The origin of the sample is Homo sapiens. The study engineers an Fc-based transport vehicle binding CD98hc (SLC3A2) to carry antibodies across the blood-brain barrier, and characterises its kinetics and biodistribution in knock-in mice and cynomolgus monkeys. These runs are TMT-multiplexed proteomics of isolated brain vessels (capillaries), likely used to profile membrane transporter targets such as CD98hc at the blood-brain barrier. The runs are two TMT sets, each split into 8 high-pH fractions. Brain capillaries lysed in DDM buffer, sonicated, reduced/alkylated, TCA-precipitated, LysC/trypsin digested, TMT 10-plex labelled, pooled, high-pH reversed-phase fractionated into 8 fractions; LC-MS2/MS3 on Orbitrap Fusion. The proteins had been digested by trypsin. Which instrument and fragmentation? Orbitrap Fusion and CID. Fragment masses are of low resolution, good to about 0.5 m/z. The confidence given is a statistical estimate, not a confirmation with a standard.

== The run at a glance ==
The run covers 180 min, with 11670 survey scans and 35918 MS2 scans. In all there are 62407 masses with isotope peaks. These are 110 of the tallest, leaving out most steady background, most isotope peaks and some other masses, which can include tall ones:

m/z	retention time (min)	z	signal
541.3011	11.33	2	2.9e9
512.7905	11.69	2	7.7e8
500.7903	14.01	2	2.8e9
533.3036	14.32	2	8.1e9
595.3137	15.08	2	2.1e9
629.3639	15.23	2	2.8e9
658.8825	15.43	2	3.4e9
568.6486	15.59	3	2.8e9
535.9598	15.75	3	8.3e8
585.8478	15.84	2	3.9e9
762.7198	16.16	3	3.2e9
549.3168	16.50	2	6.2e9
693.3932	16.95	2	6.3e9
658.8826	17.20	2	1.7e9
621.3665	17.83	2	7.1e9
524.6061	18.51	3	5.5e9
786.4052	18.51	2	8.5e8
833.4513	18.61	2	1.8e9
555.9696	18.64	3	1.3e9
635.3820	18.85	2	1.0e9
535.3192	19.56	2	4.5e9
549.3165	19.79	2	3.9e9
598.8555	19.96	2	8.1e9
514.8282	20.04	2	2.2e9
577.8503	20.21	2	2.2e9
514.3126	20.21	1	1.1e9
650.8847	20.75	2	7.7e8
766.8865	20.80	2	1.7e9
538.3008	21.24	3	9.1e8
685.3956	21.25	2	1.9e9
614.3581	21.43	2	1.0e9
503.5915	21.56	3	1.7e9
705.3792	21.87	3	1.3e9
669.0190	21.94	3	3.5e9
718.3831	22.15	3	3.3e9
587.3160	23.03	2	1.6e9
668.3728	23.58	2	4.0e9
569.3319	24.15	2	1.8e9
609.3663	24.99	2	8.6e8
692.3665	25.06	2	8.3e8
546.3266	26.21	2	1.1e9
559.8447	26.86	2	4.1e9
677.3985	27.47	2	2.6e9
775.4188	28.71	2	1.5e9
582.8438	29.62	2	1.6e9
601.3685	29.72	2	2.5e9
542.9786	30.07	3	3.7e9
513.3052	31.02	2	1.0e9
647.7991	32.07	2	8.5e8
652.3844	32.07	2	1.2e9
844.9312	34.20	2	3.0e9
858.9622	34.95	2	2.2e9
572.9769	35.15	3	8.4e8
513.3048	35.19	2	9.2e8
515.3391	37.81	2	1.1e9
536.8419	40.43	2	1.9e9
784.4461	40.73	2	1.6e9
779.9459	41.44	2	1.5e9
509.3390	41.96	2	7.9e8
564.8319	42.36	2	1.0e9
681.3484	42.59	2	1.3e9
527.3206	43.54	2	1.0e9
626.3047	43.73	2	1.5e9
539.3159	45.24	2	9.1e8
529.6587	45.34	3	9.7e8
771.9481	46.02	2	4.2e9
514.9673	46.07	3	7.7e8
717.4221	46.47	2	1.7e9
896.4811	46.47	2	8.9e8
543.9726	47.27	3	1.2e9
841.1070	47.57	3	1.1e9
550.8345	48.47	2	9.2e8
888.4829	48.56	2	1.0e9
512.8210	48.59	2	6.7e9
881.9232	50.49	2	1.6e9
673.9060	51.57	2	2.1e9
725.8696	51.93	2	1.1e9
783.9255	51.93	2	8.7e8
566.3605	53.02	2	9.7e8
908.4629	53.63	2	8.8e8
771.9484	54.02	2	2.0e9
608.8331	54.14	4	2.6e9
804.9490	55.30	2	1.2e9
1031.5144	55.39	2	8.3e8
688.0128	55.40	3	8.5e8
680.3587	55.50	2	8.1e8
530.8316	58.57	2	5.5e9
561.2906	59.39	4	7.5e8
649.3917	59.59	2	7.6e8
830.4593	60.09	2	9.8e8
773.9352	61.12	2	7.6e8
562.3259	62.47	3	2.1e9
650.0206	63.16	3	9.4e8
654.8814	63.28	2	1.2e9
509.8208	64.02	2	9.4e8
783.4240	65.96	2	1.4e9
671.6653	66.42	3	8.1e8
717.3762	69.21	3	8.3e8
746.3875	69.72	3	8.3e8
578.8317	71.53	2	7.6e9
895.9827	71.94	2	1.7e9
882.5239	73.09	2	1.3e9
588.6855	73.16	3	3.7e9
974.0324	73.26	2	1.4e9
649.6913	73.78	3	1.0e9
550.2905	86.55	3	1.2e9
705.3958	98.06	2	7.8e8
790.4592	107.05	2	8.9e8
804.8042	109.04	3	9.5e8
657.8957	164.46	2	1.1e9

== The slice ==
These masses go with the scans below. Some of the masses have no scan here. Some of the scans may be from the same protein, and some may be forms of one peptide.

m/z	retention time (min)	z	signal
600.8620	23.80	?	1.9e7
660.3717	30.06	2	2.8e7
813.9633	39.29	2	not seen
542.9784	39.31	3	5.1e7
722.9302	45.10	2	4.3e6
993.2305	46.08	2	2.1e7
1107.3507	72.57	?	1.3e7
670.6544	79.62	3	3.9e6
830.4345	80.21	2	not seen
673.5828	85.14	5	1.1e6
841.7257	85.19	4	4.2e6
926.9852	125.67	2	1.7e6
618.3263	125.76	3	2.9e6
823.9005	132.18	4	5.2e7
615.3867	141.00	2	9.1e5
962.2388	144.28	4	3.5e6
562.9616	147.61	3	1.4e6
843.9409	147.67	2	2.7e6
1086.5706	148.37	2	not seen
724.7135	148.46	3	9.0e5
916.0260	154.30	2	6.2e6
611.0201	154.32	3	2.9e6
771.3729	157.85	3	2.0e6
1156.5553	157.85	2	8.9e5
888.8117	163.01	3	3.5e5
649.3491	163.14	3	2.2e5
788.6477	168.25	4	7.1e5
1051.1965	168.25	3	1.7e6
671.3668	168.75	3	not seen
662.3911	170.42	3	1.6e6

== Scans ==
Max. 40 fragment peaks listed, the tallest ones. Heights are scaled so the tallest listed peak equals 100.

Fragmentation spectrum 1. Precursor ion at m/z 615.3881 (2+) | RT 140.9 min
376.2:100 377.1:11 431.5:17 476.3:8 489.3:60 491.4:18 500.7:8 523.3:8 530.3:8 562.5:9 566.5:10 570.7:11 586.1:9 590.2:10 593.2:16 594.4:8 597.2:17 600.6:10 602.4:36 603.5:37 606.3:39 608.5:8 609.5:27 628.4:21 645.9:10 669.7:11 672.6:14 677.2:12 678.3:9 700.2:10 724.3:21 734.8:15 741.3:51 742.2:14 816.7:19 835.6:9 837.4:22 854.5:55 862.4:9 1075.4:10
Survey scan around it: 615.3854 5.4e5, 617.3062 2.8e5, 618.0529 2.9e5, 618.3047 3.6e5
Explained peaks:
376.2: y1
489.3: y2
602.4: y3
816.7: y5
500.7: y7²⁺
628.4: b6
741.3: b7
854.5: b8
724.3: b7-NH3
837.4: b8-NH3
606.3: precursor-H2O²⁺
377.1: y1 M+1
742.2: b7 M+1
Plausible peptides: {"DNALTLLIK(+229.16)": 0.98}

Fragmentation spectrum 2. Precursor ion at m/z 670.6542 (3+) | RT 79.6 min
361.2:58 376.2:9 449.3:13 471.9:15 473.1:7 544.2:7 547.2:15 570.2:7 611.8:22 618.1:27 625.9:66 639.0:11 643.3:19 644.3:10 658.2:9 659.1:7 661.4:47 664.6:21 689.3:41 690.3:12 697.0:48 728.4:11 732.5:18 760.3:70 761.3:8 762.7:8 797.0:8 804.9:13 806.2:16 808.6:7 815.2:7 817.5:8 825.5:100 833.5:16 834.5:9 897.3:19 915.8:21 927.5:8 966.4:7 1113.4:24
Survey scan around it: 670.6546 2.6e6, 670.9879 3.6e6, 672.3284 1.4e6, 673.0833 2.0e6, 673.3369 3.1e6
Explained peaks:
361.2: y2
547.2: y4
689.3: y6
760.3: y7
897.3: y8
449.3: y8²⁺
804.9: y14²⁺
544.2: b4
643.3: b5
806.2: b6
966.4: b7
1113.4: b8
625.9: b9²⁺
661.4: b10²⁺
697.0: b11²⁺
732.5: b12²⁺
825.5: b14²⁺
664.6: precursor-H2O³⁺
644.3: b5 M+1
690.3: y6 M+1
761.3: y7 M+1
Plausible peptides: {"(+229.16)-GDAAVYC(+57.02)FHAAAGEWR": 0.99}

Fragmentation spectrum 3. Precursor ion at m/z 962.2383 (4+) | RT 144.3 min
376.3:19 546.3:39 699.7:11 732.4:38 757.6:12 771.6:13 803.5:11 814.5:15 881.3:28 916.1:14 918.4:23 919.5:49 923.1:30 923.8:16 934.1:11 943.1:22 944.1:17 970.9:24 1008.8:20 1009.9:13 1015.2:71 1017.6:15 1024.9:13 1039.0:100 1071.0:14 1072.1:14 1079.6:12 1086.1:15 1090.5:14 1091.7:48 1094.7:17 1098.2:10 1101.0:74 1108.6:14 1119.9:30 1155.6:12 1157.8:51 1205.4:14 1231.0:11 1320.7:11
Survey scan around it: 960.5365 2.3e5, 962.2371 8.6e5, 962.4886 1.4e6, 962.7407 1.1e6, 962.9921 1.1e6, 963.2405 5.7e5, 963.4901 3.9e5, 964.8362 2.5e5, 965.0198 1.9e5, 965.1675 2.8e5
Explained peaks:
376.3: y1
546.3: y3
732.4: y4
803.5: y5
918.4: y6
1090.5: y8
1320.7: y10
1231.0: y20²⁺
916.1: y22³⁺
814.5: b12²⁺
699.7: b16³⁺
771.6: b18³⁺
881.3: b21³⁺
919.5: b22³⁺
943.1: b23³⁺
1015.2: b25³⁺
1039.0: b26³⁺
1119.9: b28³⁺
1101.0: b27³⁺ or y18-H2O²⁺
1157.8: b29³⁺ or y19-H2O²⁺
Plausible peptides: {"(+229.16)-NLSQILSDREEIAHNM(+15.99)QSTLDDATDAWGIK(+229.16)": 0.99}

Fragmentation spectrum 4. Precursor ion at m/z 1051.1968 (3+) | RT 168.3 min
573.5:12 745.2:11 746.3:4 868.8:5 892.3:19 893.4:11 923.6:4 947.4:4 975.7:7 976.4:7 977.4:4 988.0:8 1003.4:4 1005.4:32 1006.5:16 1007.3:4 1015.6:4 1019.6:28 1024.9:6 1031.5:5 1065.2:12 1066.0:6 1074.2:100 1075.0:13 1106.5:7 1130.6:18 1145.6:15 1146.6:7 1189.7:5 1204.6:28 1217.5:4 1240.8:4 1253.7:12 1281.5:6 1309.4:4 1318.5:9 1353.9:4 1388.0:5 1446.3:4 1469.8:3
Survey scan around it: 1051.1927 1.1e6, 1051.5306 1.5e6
Explained peaks:
1145.6: y9
573.5: y9²⁺
1074.2: y19²⁺
1130.6: y20²⁺
1253.7: y22²⁺
1318.5: y23²⁺
745.2: b7
892.3: b8
1005.4: b9
1217.5: b24²⁺
1031.5: y8-NH3
1065.2: y19-H2O²⁺
746.3: b7 M+1
893.4: b8 M+1
1006.5: b9 M+1
1146.6: y9 M+1
Plausible peptides: {"(+42.01)-SSSNVEVFIPVSQGNTNGFPATASNDLK(+229.16)": 0.90}

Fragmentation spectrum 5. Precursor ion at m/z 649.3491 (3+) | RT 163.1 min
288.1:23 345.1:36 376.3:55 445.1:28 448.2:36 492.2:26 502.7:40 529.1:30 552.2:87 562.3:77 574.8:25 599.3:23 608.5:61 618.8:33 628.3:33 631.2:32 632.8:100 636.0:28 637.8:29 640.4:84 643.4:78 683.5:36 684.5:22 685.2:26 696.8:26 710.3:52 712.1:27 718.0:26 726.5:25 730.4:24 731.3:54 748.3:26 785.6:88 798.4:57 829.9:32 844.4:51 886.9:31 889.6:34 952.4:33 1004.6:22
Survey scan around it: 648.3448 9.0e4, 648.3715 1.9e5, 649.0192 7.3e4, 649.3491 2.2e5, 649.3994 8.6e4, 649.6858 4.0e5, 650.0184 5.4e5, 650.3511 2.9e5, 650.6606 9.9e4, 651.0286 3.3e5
Explained peaks:
288.1: y2
492.2: y4
710.3: y6
952.4: y8
574.8: y10²⁺
632.8: y11²⁺
696.8: y12²⁺
683.5: b4
798.4: b5
562.3: b8²⁺
618.8: b9²⁺
829.9: b13²⁺
886.9: b14²⁺
345.1: y3 or b1
643.4: precursor-H2O³⁺
Plausible peptides: {"(+229.16)-DLPQDPVELAM(+15.99)FGLR": 0.99}

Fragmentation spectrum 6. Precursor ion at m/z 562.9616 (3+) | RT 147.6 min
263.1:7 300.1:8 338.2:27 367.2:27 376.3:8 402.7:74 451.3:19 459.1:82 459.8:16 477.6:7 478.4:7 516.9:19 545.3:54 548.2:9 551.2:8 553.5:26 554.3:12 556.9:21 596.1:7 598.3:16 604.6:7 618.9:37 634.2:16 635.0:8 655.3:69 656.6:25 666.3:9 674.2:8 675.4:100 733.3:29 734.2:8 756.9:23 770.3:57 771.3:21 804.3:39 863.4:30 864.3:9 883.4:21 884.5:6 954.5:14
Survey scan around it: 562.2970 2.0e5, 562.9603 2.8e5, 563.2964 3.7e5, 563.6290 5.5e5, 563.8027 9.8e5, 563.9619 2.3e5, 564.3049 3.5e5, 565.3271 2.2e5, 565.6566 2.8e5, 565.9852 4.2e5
Explained peaks:
338.2: y2
451.3: y3
598.3: y4
655.3: y5
770.3: y6
883.4: y7
954.5: y8
477.6: y8²⁺
634.2: b4
733.3: b5
367.2: b5²⁺
804.3: b6
402.7: b6²⁺
459.1: b7²⁺
516.9: b8²⁺
545.3: b9²⁺
618.9: b10²⁺
675.4: b11²⁺
756.9: b12²⁺
666.3: b11-H2O²⁺
556.9: precursor-H2O³⁺
635.0: b4 M+1
734.2: b5 M+1
771.3: y6 M+1
884.5: y7 M+1
Plausible peptides: {"(+229.16)-SADMVALDGFIYR": 0.99}

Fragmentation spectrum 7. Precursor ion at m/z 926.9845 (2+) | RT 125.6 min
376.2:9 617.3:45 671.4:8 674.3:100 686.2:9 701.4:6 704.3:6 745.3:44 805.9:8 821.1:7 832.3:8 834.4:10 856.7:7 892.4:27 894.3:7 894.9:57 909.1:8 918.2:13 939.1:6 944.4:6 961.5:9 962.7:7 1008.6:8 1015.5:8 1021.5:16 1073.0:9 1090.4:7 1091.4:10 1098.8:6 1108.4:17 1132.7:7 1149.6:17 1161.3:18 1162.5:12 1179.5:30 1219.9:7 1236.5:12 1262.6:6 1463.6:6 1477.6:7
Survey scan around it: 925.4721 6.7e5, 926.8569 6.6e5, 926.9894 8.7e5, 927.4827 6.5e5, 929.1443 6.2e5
Explained peaks:
376.2: y1
617.3: y4
674.3: y5
745.3: y6
892.4: y7
1021.5: y8
1149.6: y9
1262.6: y10
1463.6: y12
805.9: y13²⁺
704.3: b6
832.3: b7
961.5: b8
1108.4: b9
1179.5: b10
1236.5: b11
1477.6: b14
686.2: b6-H2O
944.4: b8-NH3
1090.4: b9-H2O
1091.4: b9-NH3
918.2: precursor-H2O²⁺
Plausible peptides: {"ELFSNLQEFAGPSGK(+229.16)": 0.99}

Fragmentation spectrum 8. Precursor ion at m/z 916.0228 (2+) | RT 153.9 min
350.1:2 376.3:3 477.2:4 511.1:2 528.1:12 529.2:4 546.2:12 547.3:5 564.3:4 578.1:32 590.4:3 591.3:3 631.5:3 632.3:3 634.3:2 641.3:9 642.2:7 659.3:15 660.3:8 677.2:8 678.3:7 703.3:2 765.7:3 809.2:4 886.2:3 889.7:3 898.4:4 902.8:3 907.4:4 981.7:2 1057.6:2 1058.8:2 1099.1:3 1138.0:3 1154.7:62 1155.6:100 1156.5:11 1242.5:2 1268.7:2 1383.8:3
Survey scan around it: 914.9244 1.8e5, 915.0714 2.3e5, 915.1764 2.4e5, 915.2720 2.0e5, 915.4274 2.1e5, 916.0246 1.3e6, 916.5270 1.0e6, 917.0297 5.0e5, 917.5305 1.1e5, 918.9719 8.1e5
Explained peaks:
376.3: y1
477.2: y2
590.4: y3
1057.6: y7
1154.7: y8
578.1: y8²⁺
634.3: y9²⁺
564.3: b5
677.2: b6
546.2: b5-H2O
659.3: b6-H2O
Plausible peptides: {"TISFDIPPQEILTK(+229.16)": 0.99}

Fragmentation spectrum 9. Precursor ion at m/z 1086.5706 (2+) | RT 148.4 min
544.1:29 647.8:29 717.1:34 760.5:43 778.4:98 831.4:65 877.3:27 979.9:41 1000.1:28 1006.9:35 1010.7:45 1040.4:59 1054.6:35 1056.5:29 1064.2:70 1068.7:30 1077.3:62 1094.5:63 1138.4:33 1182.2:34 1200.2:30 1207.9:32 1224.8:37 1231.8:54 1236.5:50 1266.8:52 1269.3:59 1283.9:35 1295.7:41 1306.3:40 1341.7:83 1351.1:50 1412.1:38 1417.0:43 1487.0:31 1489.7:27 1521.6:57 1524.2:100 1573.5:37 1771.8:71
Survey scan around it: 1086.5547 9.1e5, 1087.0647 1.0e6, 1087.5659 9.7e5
Explained peaks:
831.4: y7
1295.7: y11
1771.8: y15
778.4: b5
877.3: b6
1040.4: b7
1341.7: b10
1077.3: precursor-H2O²⁺
Plausible peptides: {"(+229.16)-GNTLYVYGEDMTPTLLR": 0.90}

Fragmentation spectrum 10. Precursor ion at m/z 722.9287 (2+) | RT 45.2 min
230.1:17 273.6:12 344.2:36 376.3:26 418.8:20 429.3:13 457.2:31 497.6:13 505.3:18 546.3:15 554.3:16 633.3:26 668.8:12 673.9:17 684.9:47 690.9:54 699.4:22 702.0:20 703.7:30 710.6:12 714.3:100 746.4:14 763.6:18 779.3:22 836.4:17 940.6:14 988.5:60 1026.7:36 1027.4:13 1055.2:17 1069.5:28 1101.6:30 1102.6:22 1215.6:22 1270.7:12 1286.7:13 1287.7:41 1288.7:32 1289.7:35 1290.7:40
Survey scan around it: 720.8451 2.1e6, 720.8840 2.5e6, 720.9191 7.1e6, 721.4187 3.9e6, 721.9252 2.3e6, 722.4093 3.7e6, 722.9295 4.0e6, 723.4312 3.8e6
Explained peaks:
376.3: y1
505.3: y2
633.3: y3
746.4: y4
988.5: y7
1101.6: y8
344.2: b1
457.2: b2
699.4: b5
940.6: b7
1069.5: b8
554.3: b4-NH3
429.3: a2
714.3: precursor-H2O²⁺
1102.6: y8 M+1
Plausible peptides: {"(+229.16)-NIGGQIQEK(+229.16)": 0.99}

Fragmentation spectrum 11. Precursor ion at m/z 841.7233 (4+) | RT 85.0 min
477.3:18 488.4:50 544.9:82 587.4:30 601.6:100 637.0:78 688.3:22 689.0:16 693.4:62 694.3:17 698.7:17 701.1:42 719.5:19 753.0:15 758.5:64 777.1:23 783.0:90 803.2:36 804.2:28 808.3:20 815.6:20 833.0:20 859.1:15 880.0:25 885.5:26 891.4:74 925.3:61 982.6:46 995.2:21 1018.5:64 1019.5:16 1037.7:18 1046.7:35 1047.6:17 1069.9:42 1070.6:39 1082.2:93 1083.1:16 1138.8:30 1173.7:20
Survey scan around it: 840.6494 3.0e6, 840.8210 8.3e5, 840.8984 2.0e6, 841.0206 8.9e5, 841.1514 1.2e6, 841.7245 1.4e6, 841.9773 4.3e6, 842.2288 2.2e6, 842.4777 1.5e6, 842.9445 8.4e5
Explained peaks:
477.3: y2
693.4: y4
808.3: y5
1018.5: y7
753.0: y9²⁺
803.2: y10²⁺
925.3: y12²⁺
982.6: y13²⁺
1046.7: y14²⁺
1082.2: y15²⁺
1138.8: y16²⁺
587.4: b1
488.4: b4²⁺
544.9: b5²⁺
601.6: b6²⁺
637.0: b7²⁺
701.1: b8²⁺
758.5: b9²⁺
815.6: b10²⁺
880.0: b11²⁺
995.2: b13²⁺
783.0: b14³⁺
891.4: b17³⁺
859.1: y11-H2O²⁺
1037.7: y14-H2O²⁺
1173.7: b14²⁺ or a6
694.3: y4 M+1
1019.5: y7 M+1
Plausible peptides: {"(+229.16)-K(+229.16)PYQLIAQDNETEK(+229.16)PIDSETK(+229.16)": 0.99}

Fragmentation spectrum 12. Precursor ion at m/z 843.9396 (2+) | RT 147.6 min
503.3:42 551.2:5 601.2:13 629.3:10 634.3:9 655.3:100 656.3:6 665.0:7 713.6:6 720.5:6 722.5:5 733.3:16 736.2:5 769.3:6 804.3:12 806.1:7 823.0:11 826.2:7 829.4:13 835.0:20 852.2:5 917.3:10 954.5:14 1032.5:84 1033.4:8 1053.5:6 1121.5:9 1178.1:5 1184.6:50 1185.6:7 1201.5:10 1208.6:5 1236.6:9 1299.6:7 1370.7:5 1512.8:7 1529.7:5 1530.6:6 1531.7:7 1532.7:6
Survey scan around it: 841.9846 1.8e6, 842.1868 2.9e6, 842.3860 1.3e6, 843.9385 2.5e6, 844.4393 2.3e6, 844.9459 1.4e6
The same neutral mass as scan 6, at another charge and at about the same time. Recurring here: that scan's b4, b5, b6, y5 and y8.
Explained peaks:
655.3: y5
954.5: y8
1053.5: y9
1184.6: y10
1299.6: y11
1370.7: y12
503.3: b3
634.3: b4
733.3: b5
804.3: b6
917.3: b7
1032.5: b8
1236.6: b10
1512.8: b12
1208.6: a10
835.0: precursor-H2O²⁺
656.3: y5 M+1
1033.4: b8 M+1
1185.6: y10 M+1
Plausible peptides: {"(+229.16)-SADMVALDGFIYR": 0.99}

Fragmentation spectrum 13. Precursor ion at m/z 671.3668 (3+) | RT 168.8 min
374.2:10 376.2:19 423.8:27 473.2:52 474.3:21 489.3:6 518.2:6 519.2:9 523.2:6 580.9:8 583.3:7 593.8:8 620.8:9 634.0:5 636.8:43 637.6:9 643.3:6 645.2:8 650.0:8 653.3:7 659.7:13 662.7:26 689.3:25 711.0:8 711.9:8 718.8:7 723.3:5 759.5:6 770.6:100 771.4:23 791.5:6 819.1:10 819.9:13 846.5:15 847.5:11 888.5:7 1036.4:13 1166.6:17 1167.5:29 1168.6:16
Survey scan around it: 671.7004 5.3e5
Explained peaks:
376.2: y1
473.2: y2
846.5: y5
423.8: y5²⁺
489.3: y6²⁺
888.5: b6
518.2: b7²⁺
1166.6: b8
689.3: b10²⁺
770.6: b11²⁺
819.1: b12²⁺
474.3: y2 M+1
847.5: y5 M+1
Plausible peptides: {"(+229.16)-TLDDDVFMPLYPK(+229.16)": 0.99}

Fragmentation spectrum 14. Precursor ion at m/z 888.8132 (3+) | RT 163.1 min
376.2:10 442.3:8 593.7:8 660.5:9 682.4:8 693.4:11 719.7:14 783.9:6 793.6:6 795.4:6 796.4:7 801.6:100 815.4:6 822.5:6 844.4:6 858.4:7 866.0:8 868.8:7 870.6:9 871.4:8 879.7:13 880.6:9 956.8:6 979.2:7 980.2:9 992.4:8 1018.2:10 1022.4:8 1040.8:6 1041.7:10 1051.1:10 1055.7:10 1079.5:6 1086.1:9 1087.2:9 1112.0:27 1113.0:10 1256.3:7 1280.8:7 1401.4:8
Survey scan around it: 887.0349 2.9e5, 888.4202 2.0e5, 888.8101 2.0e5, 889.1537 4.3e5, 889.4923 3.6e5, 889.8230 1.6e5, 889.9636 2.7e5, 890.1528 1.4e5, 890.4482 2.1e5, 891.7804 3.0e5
Explained peaks:
442.3: y4
796.4: y8
719.7: b11²⁺
1055.7: b18²⁺
1112.0: b19²⁺
1280.8: y13-NH3
Plausible peptides: {"(+229.16)-LELGHNPLTYAGEEDGLALPGLR": 0.60}

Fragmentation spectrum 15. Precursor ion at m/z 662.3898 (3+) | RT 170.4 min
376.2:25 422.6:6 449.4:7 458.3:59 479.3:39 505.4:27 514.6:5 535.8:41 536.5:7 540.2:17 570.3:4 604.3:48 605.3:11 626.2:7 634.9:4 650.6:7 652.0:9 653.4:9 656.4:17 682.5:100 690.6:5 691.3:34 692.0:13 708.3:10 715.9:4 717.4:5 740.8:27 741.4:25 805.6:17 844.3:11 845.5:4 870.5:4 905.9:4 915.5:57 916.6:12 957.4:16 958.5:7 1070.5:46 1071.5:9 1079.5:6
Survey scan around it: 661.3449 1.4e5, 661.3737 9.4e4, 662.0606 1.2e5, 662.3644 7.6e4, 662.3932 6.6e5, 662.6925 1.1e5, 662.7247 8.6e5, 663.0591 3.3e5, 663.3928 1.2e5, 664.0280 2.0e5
Explained peaks:
376.2: y1
505.4: y2
604.3: y3
717.4: y4
915.5: y6
458.3: y6²⁺
514.6: y7²⁺
844.3: b6
422.6: b6²⁺
957.4: b7
479.3: b7²⁺
1070.5: b8
535.8: b8²⁺
634.9: b10²⁺
691.3: b11²⁺
740.8: b12²⁺
805.6: b13²⁺
682.5: b11-H2O²⁺
605.3: y3 M+1
916.6: y6 M+1
958.5: b7 M+1
1071.5: b8 M+1
Plausible peptides: {"(+229.16)-DDVDVALLPTIVEK(+229.16)": 0.99}

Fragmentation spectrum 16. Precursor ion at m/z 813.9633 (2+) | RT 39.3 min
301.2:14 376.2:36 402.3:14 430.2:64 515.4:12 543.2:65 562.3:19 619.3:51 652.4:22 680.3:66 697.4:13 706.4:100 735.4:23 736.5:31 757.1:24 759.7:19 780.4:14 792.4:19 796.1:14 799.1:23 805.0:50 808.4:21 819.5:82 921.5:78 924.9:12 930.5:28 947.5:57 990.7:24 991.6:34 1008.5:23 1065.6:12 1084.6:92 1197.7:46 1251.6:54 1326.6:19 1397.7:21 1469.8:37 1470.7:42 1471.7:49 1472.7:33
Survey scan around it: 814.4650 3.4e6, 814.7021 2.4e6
Explained peaks:
376.2: y1
562.3: y3
619.3: y4
706.4: y5
819.5: y6
947.5: y7
1084.6: y8
1197.7: y9
1326.6: y10
301.2: b1
430.2: b2
543.2: b3
680.3: b4
808.4: b5
921.5: b6
1008.5: b7
1065.6: b8
1251.6: b10
930.5: y7-NH3
402.3: a2
515.4: a3
652.4: a4
780.4: a5
805.0: precursor-H2O²⁺
Plausible peptides: {"(+229.16)-AELHQLSGGEK(+229.16)": 0.99}

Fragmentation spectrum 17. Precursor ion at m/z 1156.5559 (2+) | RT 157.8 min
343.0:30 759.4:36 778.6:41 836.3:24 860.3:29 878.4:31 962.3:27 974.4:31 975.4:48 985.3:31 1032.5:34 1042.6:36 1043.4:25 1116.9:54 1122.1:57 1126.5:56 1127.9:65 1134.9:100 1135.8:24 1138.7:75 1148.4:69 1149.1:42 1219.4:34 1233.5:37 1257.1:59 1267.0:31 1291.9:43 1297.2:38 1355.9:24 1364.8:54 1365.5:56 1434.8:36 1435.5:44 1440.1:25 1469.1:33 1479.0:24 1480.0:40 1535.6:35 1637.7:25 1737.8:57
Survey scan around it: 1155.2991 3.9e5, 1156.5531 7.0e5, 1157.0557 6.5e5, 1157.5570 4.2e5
Explained peaks:
1434.8: y12
1535.6: y13
878.4: b5
975.4: b6
860.3: b5-H2O
1233.5: b8-H2O
759.4: b4-H2O or y13-H2O²⁺
Plausible peptides: {"(+229.16)-WC(+57.02)SNTPFELIATEETER": 0.90}

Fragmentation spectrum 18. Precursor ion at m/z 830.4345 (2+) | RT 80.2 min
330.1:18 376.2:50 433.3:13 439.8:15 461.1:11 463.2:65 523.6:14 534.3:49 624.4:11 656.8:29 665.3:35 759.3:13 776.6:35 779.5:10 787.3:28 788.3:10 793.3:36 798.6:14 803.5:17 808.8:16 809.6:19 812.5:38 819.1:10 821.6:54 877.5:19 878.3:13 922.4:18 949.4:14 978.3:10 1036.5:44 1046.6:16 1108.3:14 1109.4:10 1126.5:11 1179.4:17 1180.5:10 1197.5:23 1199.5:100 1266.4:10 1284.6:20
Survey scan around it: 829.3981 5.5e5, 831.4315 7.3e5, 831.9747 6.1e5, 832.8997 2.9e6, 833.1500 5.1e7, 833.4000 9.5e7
Explained peaks:
376.2: y1
463.2: y2
534.3: y3
665.3: y4
793.3: y5
922.4: y6
1036.5: y7
1199.5: y8
656.8: y9²⁺
461.1: b4
624.4: b5
1126.5: b9
1197.5: b10
1284.6: b11
330.1: b3-H2O
978.3: b8-NH3
1266.4: b11-H2O
433.3: a4
821.6: precursor-H2O²⁺
Plausible peptides: {"FTVIYNEQMASK(+229.16)": 0.99}

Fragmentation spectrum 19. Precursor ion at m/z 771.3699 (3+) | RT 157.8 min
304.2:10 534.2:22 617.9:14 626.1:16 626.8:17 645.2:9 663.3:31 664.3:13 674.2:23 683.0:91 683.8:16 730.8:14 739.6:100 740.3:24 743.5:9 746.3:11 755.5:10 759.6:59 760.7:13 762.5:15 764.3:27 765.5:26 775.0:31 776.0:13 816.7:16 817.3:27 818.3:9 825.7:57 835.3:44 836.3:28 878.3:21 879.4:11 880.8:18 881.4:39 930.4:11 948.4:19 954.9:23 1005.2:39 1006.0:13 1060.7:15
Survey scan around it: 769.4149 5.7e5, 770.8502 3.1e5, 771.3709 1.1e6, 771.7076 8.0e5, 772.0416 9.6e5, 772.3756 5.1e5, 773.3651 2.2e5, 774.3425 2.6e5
Explained peaks:
304.2: y2
534.2: y4
764.3: y6
835.3: y7
948.4: y8
878.3: b5
626.8: b8²⁺
683.0: b9²⁺
739.6: b10²⁺
775.0: b11²⁺
954.9: b14²⁺
1005.2: b15²⁺
746.3: y6-H2O
817.3: y7-H2O
930.4: y8-H2O
645.2: b3-H2O or y5-H2O
663.3: y5 or b3
825.7: y14²⁺ or b12²⁺
836.3: y7 M+1
879.4: b5 M+1
Plausible peptides: {"(+229.16)-WC(+57.02)SNTPFELIATEETER": 0.90}

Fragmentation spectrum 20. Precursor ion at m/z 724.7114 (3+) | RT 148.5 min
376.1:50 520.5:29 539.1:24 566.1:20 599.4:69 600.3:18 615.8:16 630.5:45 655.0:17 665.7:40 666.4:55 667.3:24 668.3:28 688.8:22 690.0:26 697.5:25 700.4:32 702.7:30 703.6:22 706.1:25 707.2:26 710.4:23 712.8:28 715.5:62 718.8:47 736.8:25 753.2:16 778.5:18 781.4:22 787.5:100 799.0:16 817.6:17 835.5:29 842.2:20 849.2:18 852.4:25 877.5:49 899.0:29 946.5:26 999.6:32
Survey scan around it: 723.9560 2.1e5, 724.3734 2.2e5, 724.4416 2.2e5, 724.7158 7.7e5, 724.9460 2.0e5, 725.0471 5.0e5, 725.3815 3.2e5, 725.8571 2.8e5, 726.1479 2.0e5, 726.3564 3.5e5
Explained peaks:
599.4: y5
700.4: y6
946.5: y8
778.5: b5
877.5: b6
736.8: b11²⁺
787.5: b12²⁺
999.6: b16²⁺
718.8: precursor-H2O³⁺
600.3: y5 M+1
Plausible peptides: {"(+229.16)-GNTLYVYGEDMTPTLLR": 0.90}

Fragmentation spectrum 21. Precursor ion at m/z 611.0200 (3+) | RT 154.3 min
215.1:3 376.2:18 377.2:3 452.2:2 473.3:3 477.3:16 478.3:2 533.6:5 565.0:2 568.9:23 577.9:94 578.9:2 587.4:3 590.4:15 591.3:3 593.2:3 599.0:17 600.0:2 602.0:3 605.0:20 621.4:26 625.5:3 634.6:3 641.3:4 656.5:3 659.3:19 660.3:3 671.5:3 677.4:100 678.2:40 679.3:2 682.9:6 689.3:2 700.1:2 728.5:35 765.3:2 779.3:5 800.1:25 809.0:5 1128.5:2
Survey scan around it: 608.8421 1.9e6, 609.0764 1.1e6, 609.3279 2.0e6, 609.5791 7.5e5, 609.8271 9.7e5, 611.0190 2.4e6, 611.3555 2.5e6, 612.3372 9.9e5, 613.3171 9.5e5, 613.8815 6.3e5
Same neutral mass as scan 8, in a different charge state and at about the same time. Shared peaks include scan 8's b6, y1, y2, y3, y8²⁺ and y9²⁺.
Explained peaks:
376.2: y1
477.3: y2
590.4: y3
577.9: y8²⁺
634.6: y9²⁺
765.3: y11²⁺
809.0: y12²⁺
215.1: b2
677.4: b6
1128.5: b10
565.0: b10²⁺
621.4: b11²⁺
728.5: b13²⁺
568.9: y8-H2O²⁺
625.5: y9-H2O²⁺
682.9: y10-H2O²⁺
800.1: y12-H2O²⁺
659.3: b6-H2O
605.0: precursor-H2O³⁺
377.2: y1 M+1
478.3: y2 M+1
591.3: y3 M+1
660.3: b6-H2O M+1
678.2: b6 M+1
Plausible peptides: {"TISFDIPPQEILTK(+229.16)": 0.99}

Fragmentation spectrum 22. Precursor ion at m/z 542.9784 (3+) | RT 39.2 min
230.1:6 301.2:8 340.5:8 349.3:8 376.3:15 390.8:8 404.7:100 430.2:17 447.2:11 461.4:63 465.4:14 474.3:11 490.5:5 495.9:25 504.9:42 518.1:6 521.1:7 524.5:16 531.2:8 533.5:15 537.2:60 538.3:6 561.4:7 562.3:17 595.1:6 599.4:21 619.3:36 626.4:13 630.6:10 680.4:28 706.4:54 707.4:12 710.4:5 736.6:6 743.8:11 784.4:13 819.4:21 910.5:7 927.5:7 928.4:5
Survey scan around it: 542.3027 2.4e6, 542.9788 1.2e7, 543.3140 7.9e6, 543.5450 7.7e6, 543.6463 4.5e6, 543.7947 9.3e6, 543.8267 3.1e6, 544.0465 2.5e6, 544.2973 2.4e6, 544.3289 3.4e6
The same neutral mass as scan 16, at another charge and at about the same time. Recurring here: that scan's b1, b2, b4, y1, y3, y4, y5 and y6.
Explained peaks:
376.3: y1
562.3: y3
619.3: y4
706.4: y5
819.4: y6
474.3: y7²⁺
599.4: y9²⁺
301.2: b1
430.2: b2
680.4: b4
404.7: b5²⁺
461.4: b6²⁺
504.9: b7²⁺
533.5: b8²⁺
626.4: b10²⁺
465.4: y7-H2O²⁺
495.9: b7-H2O²⁺
524.5: b8-H2O²⁺
537.2: precursor-H2O³⁺
707.4: y5 M+1
Plausible peptides: {"(+229.16)-AELHQLSGGEK(+229.16)": 0.99}

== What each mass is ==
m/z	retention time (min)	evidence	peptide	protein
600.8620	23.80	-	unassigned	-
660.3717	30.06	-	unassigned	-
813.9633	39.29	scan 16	(+229.16)-AELHQLSGGEK(+229.16)	ABCG2
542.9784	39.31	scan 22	(+229.16)-AELHQLSGGEK(+229.16)	ABCG2
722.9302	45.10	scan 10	(+229.16)-NIGGQIQEK(+229.16)	UNC45A
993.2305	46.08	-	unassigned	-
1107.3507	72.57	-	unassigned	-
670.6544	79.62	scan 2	(+229.16)-GDAAVYC(+57.02)FHAAAGEWR	KBTBD11
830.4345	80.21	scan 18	FTVIYNEQMASK(+229.16)	TMT1A
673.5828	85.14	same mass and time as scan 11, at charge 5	(+229.16)-K(+229.16)PYQLIAQDNETEK(+229.16)PIDSETK(+229.16)	SLC1A3
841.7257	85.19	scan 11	(+229.16)-K(+229.16)PYQLIAQDNETEK(+229.16)PIDSETK(+229.16)	SLC1A3
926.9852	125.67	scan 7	ELFSNLQEFAGPSGK(+229.16)	TMT1A
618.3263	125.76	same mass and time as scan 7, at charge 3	ELFSNLQEFAGPSGK(+229.16)	TMT1A
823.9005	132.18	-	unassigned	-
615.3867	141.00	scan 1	DNALTLLIK(+229.16)	UNC45A
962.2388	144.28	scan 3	(+229.16)-NLSQILSDREEIAHNM(+15.99)QSTLDDATDAWGIK(+229.16)	STOM
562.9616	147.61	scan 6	(+229.16)-SADMVALDGFIYR	KBTBD11
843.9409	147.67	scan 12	(+229.16)-SADMVALDGFIYR	KBTBD11
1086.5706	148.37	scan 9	(+229.16)-GNTLYVYGEDMTPTLLR	NELFE
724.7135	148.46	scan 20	(+229.16)-GNTLYVYGEDMTPTLLR	NELFE
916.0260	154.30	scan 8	TISFDIPPQEILTK(+229.16)	STOM
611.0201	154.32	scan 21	TISFDIPPQEILTK(+229.16)	STOM
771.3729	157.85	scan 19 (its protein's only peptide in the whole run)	(+229.16)-WC(+57.02)SNTPFELIATEETER	MTURN (rests on one peptide)
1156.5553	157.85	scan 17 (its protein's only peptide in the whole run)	(+229.16)-WC(+57.02)SNTPFELIATEETER	MTURN (rests on one peptide)
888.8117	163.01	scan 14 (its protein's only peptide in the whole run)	(+229.16)-LELGHNPLTYAGEEDGLALPGLR (uncertain)	CHADL, if the peptide is right (rests on one peptide)
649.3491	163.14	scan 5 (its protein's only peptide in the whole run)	(+229.16)-DLPQDPVELAM(+15.99)FGLR	ECSIT (rests on one peptide)
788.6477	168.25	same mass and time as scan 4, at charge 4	(+42.01)-SSSNVEVFIPVSQGNTNGFPATASNDLK(+229.16)	ABCG2
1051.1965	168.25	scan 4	(+42.01)-SSSNVEVFIPVSQGNTNGFPATASNDLK(+229.16)	ABCG2
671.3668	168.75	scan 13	(+229.16)-TLDDDVFMPLYPK(+229.16)	PAXBP1
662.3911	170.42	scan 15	(+229.16)-DDVDVALLPTIVEK(+229.16)	PAXBP1

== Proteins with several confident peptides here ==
- Scans 1 and 10: 2 peptides of Protein unc-45 homolog A (UNC45A, Q9H3U1). These scans cover residues 134-142 and 313-321 of its 944 residues.
- Scans 2, 6 and 12: 2 peptides of Kelch repeat and BTB domain-containing protein 11 (KBTBD11, O94819). These scans cover residues 323-338 and 492-504 of its 623 residues.
- Scans 3, 8 and 21: 2 peptides of Stomatin (STOM, P27105). These scans cover residues 98-111 and 159-188 of its 288 residues.
- Scans 4, 16 and 22: 2 peptides of Broad substrate specificity ATP-binding cassette transporter ABCG2 (ABCG2, Q9UNQ0). These scans cover residues 2-29 and 347-357 of its 655 residues.
- Scans 7 and 18: 2 peptides of Thiol S-methyltransferase TMT1A (TMT1A, Q9H8H3). These scans cover residues 43-54 and 57-71 of its 244 residues.
- Scans 13 and 15: 2 peptides of PAX3- and PAX7-binding protein 1 (PAXBP1, Q9Y5B6). These scans cover residues 669-682 and 743-755 of its 917 residues.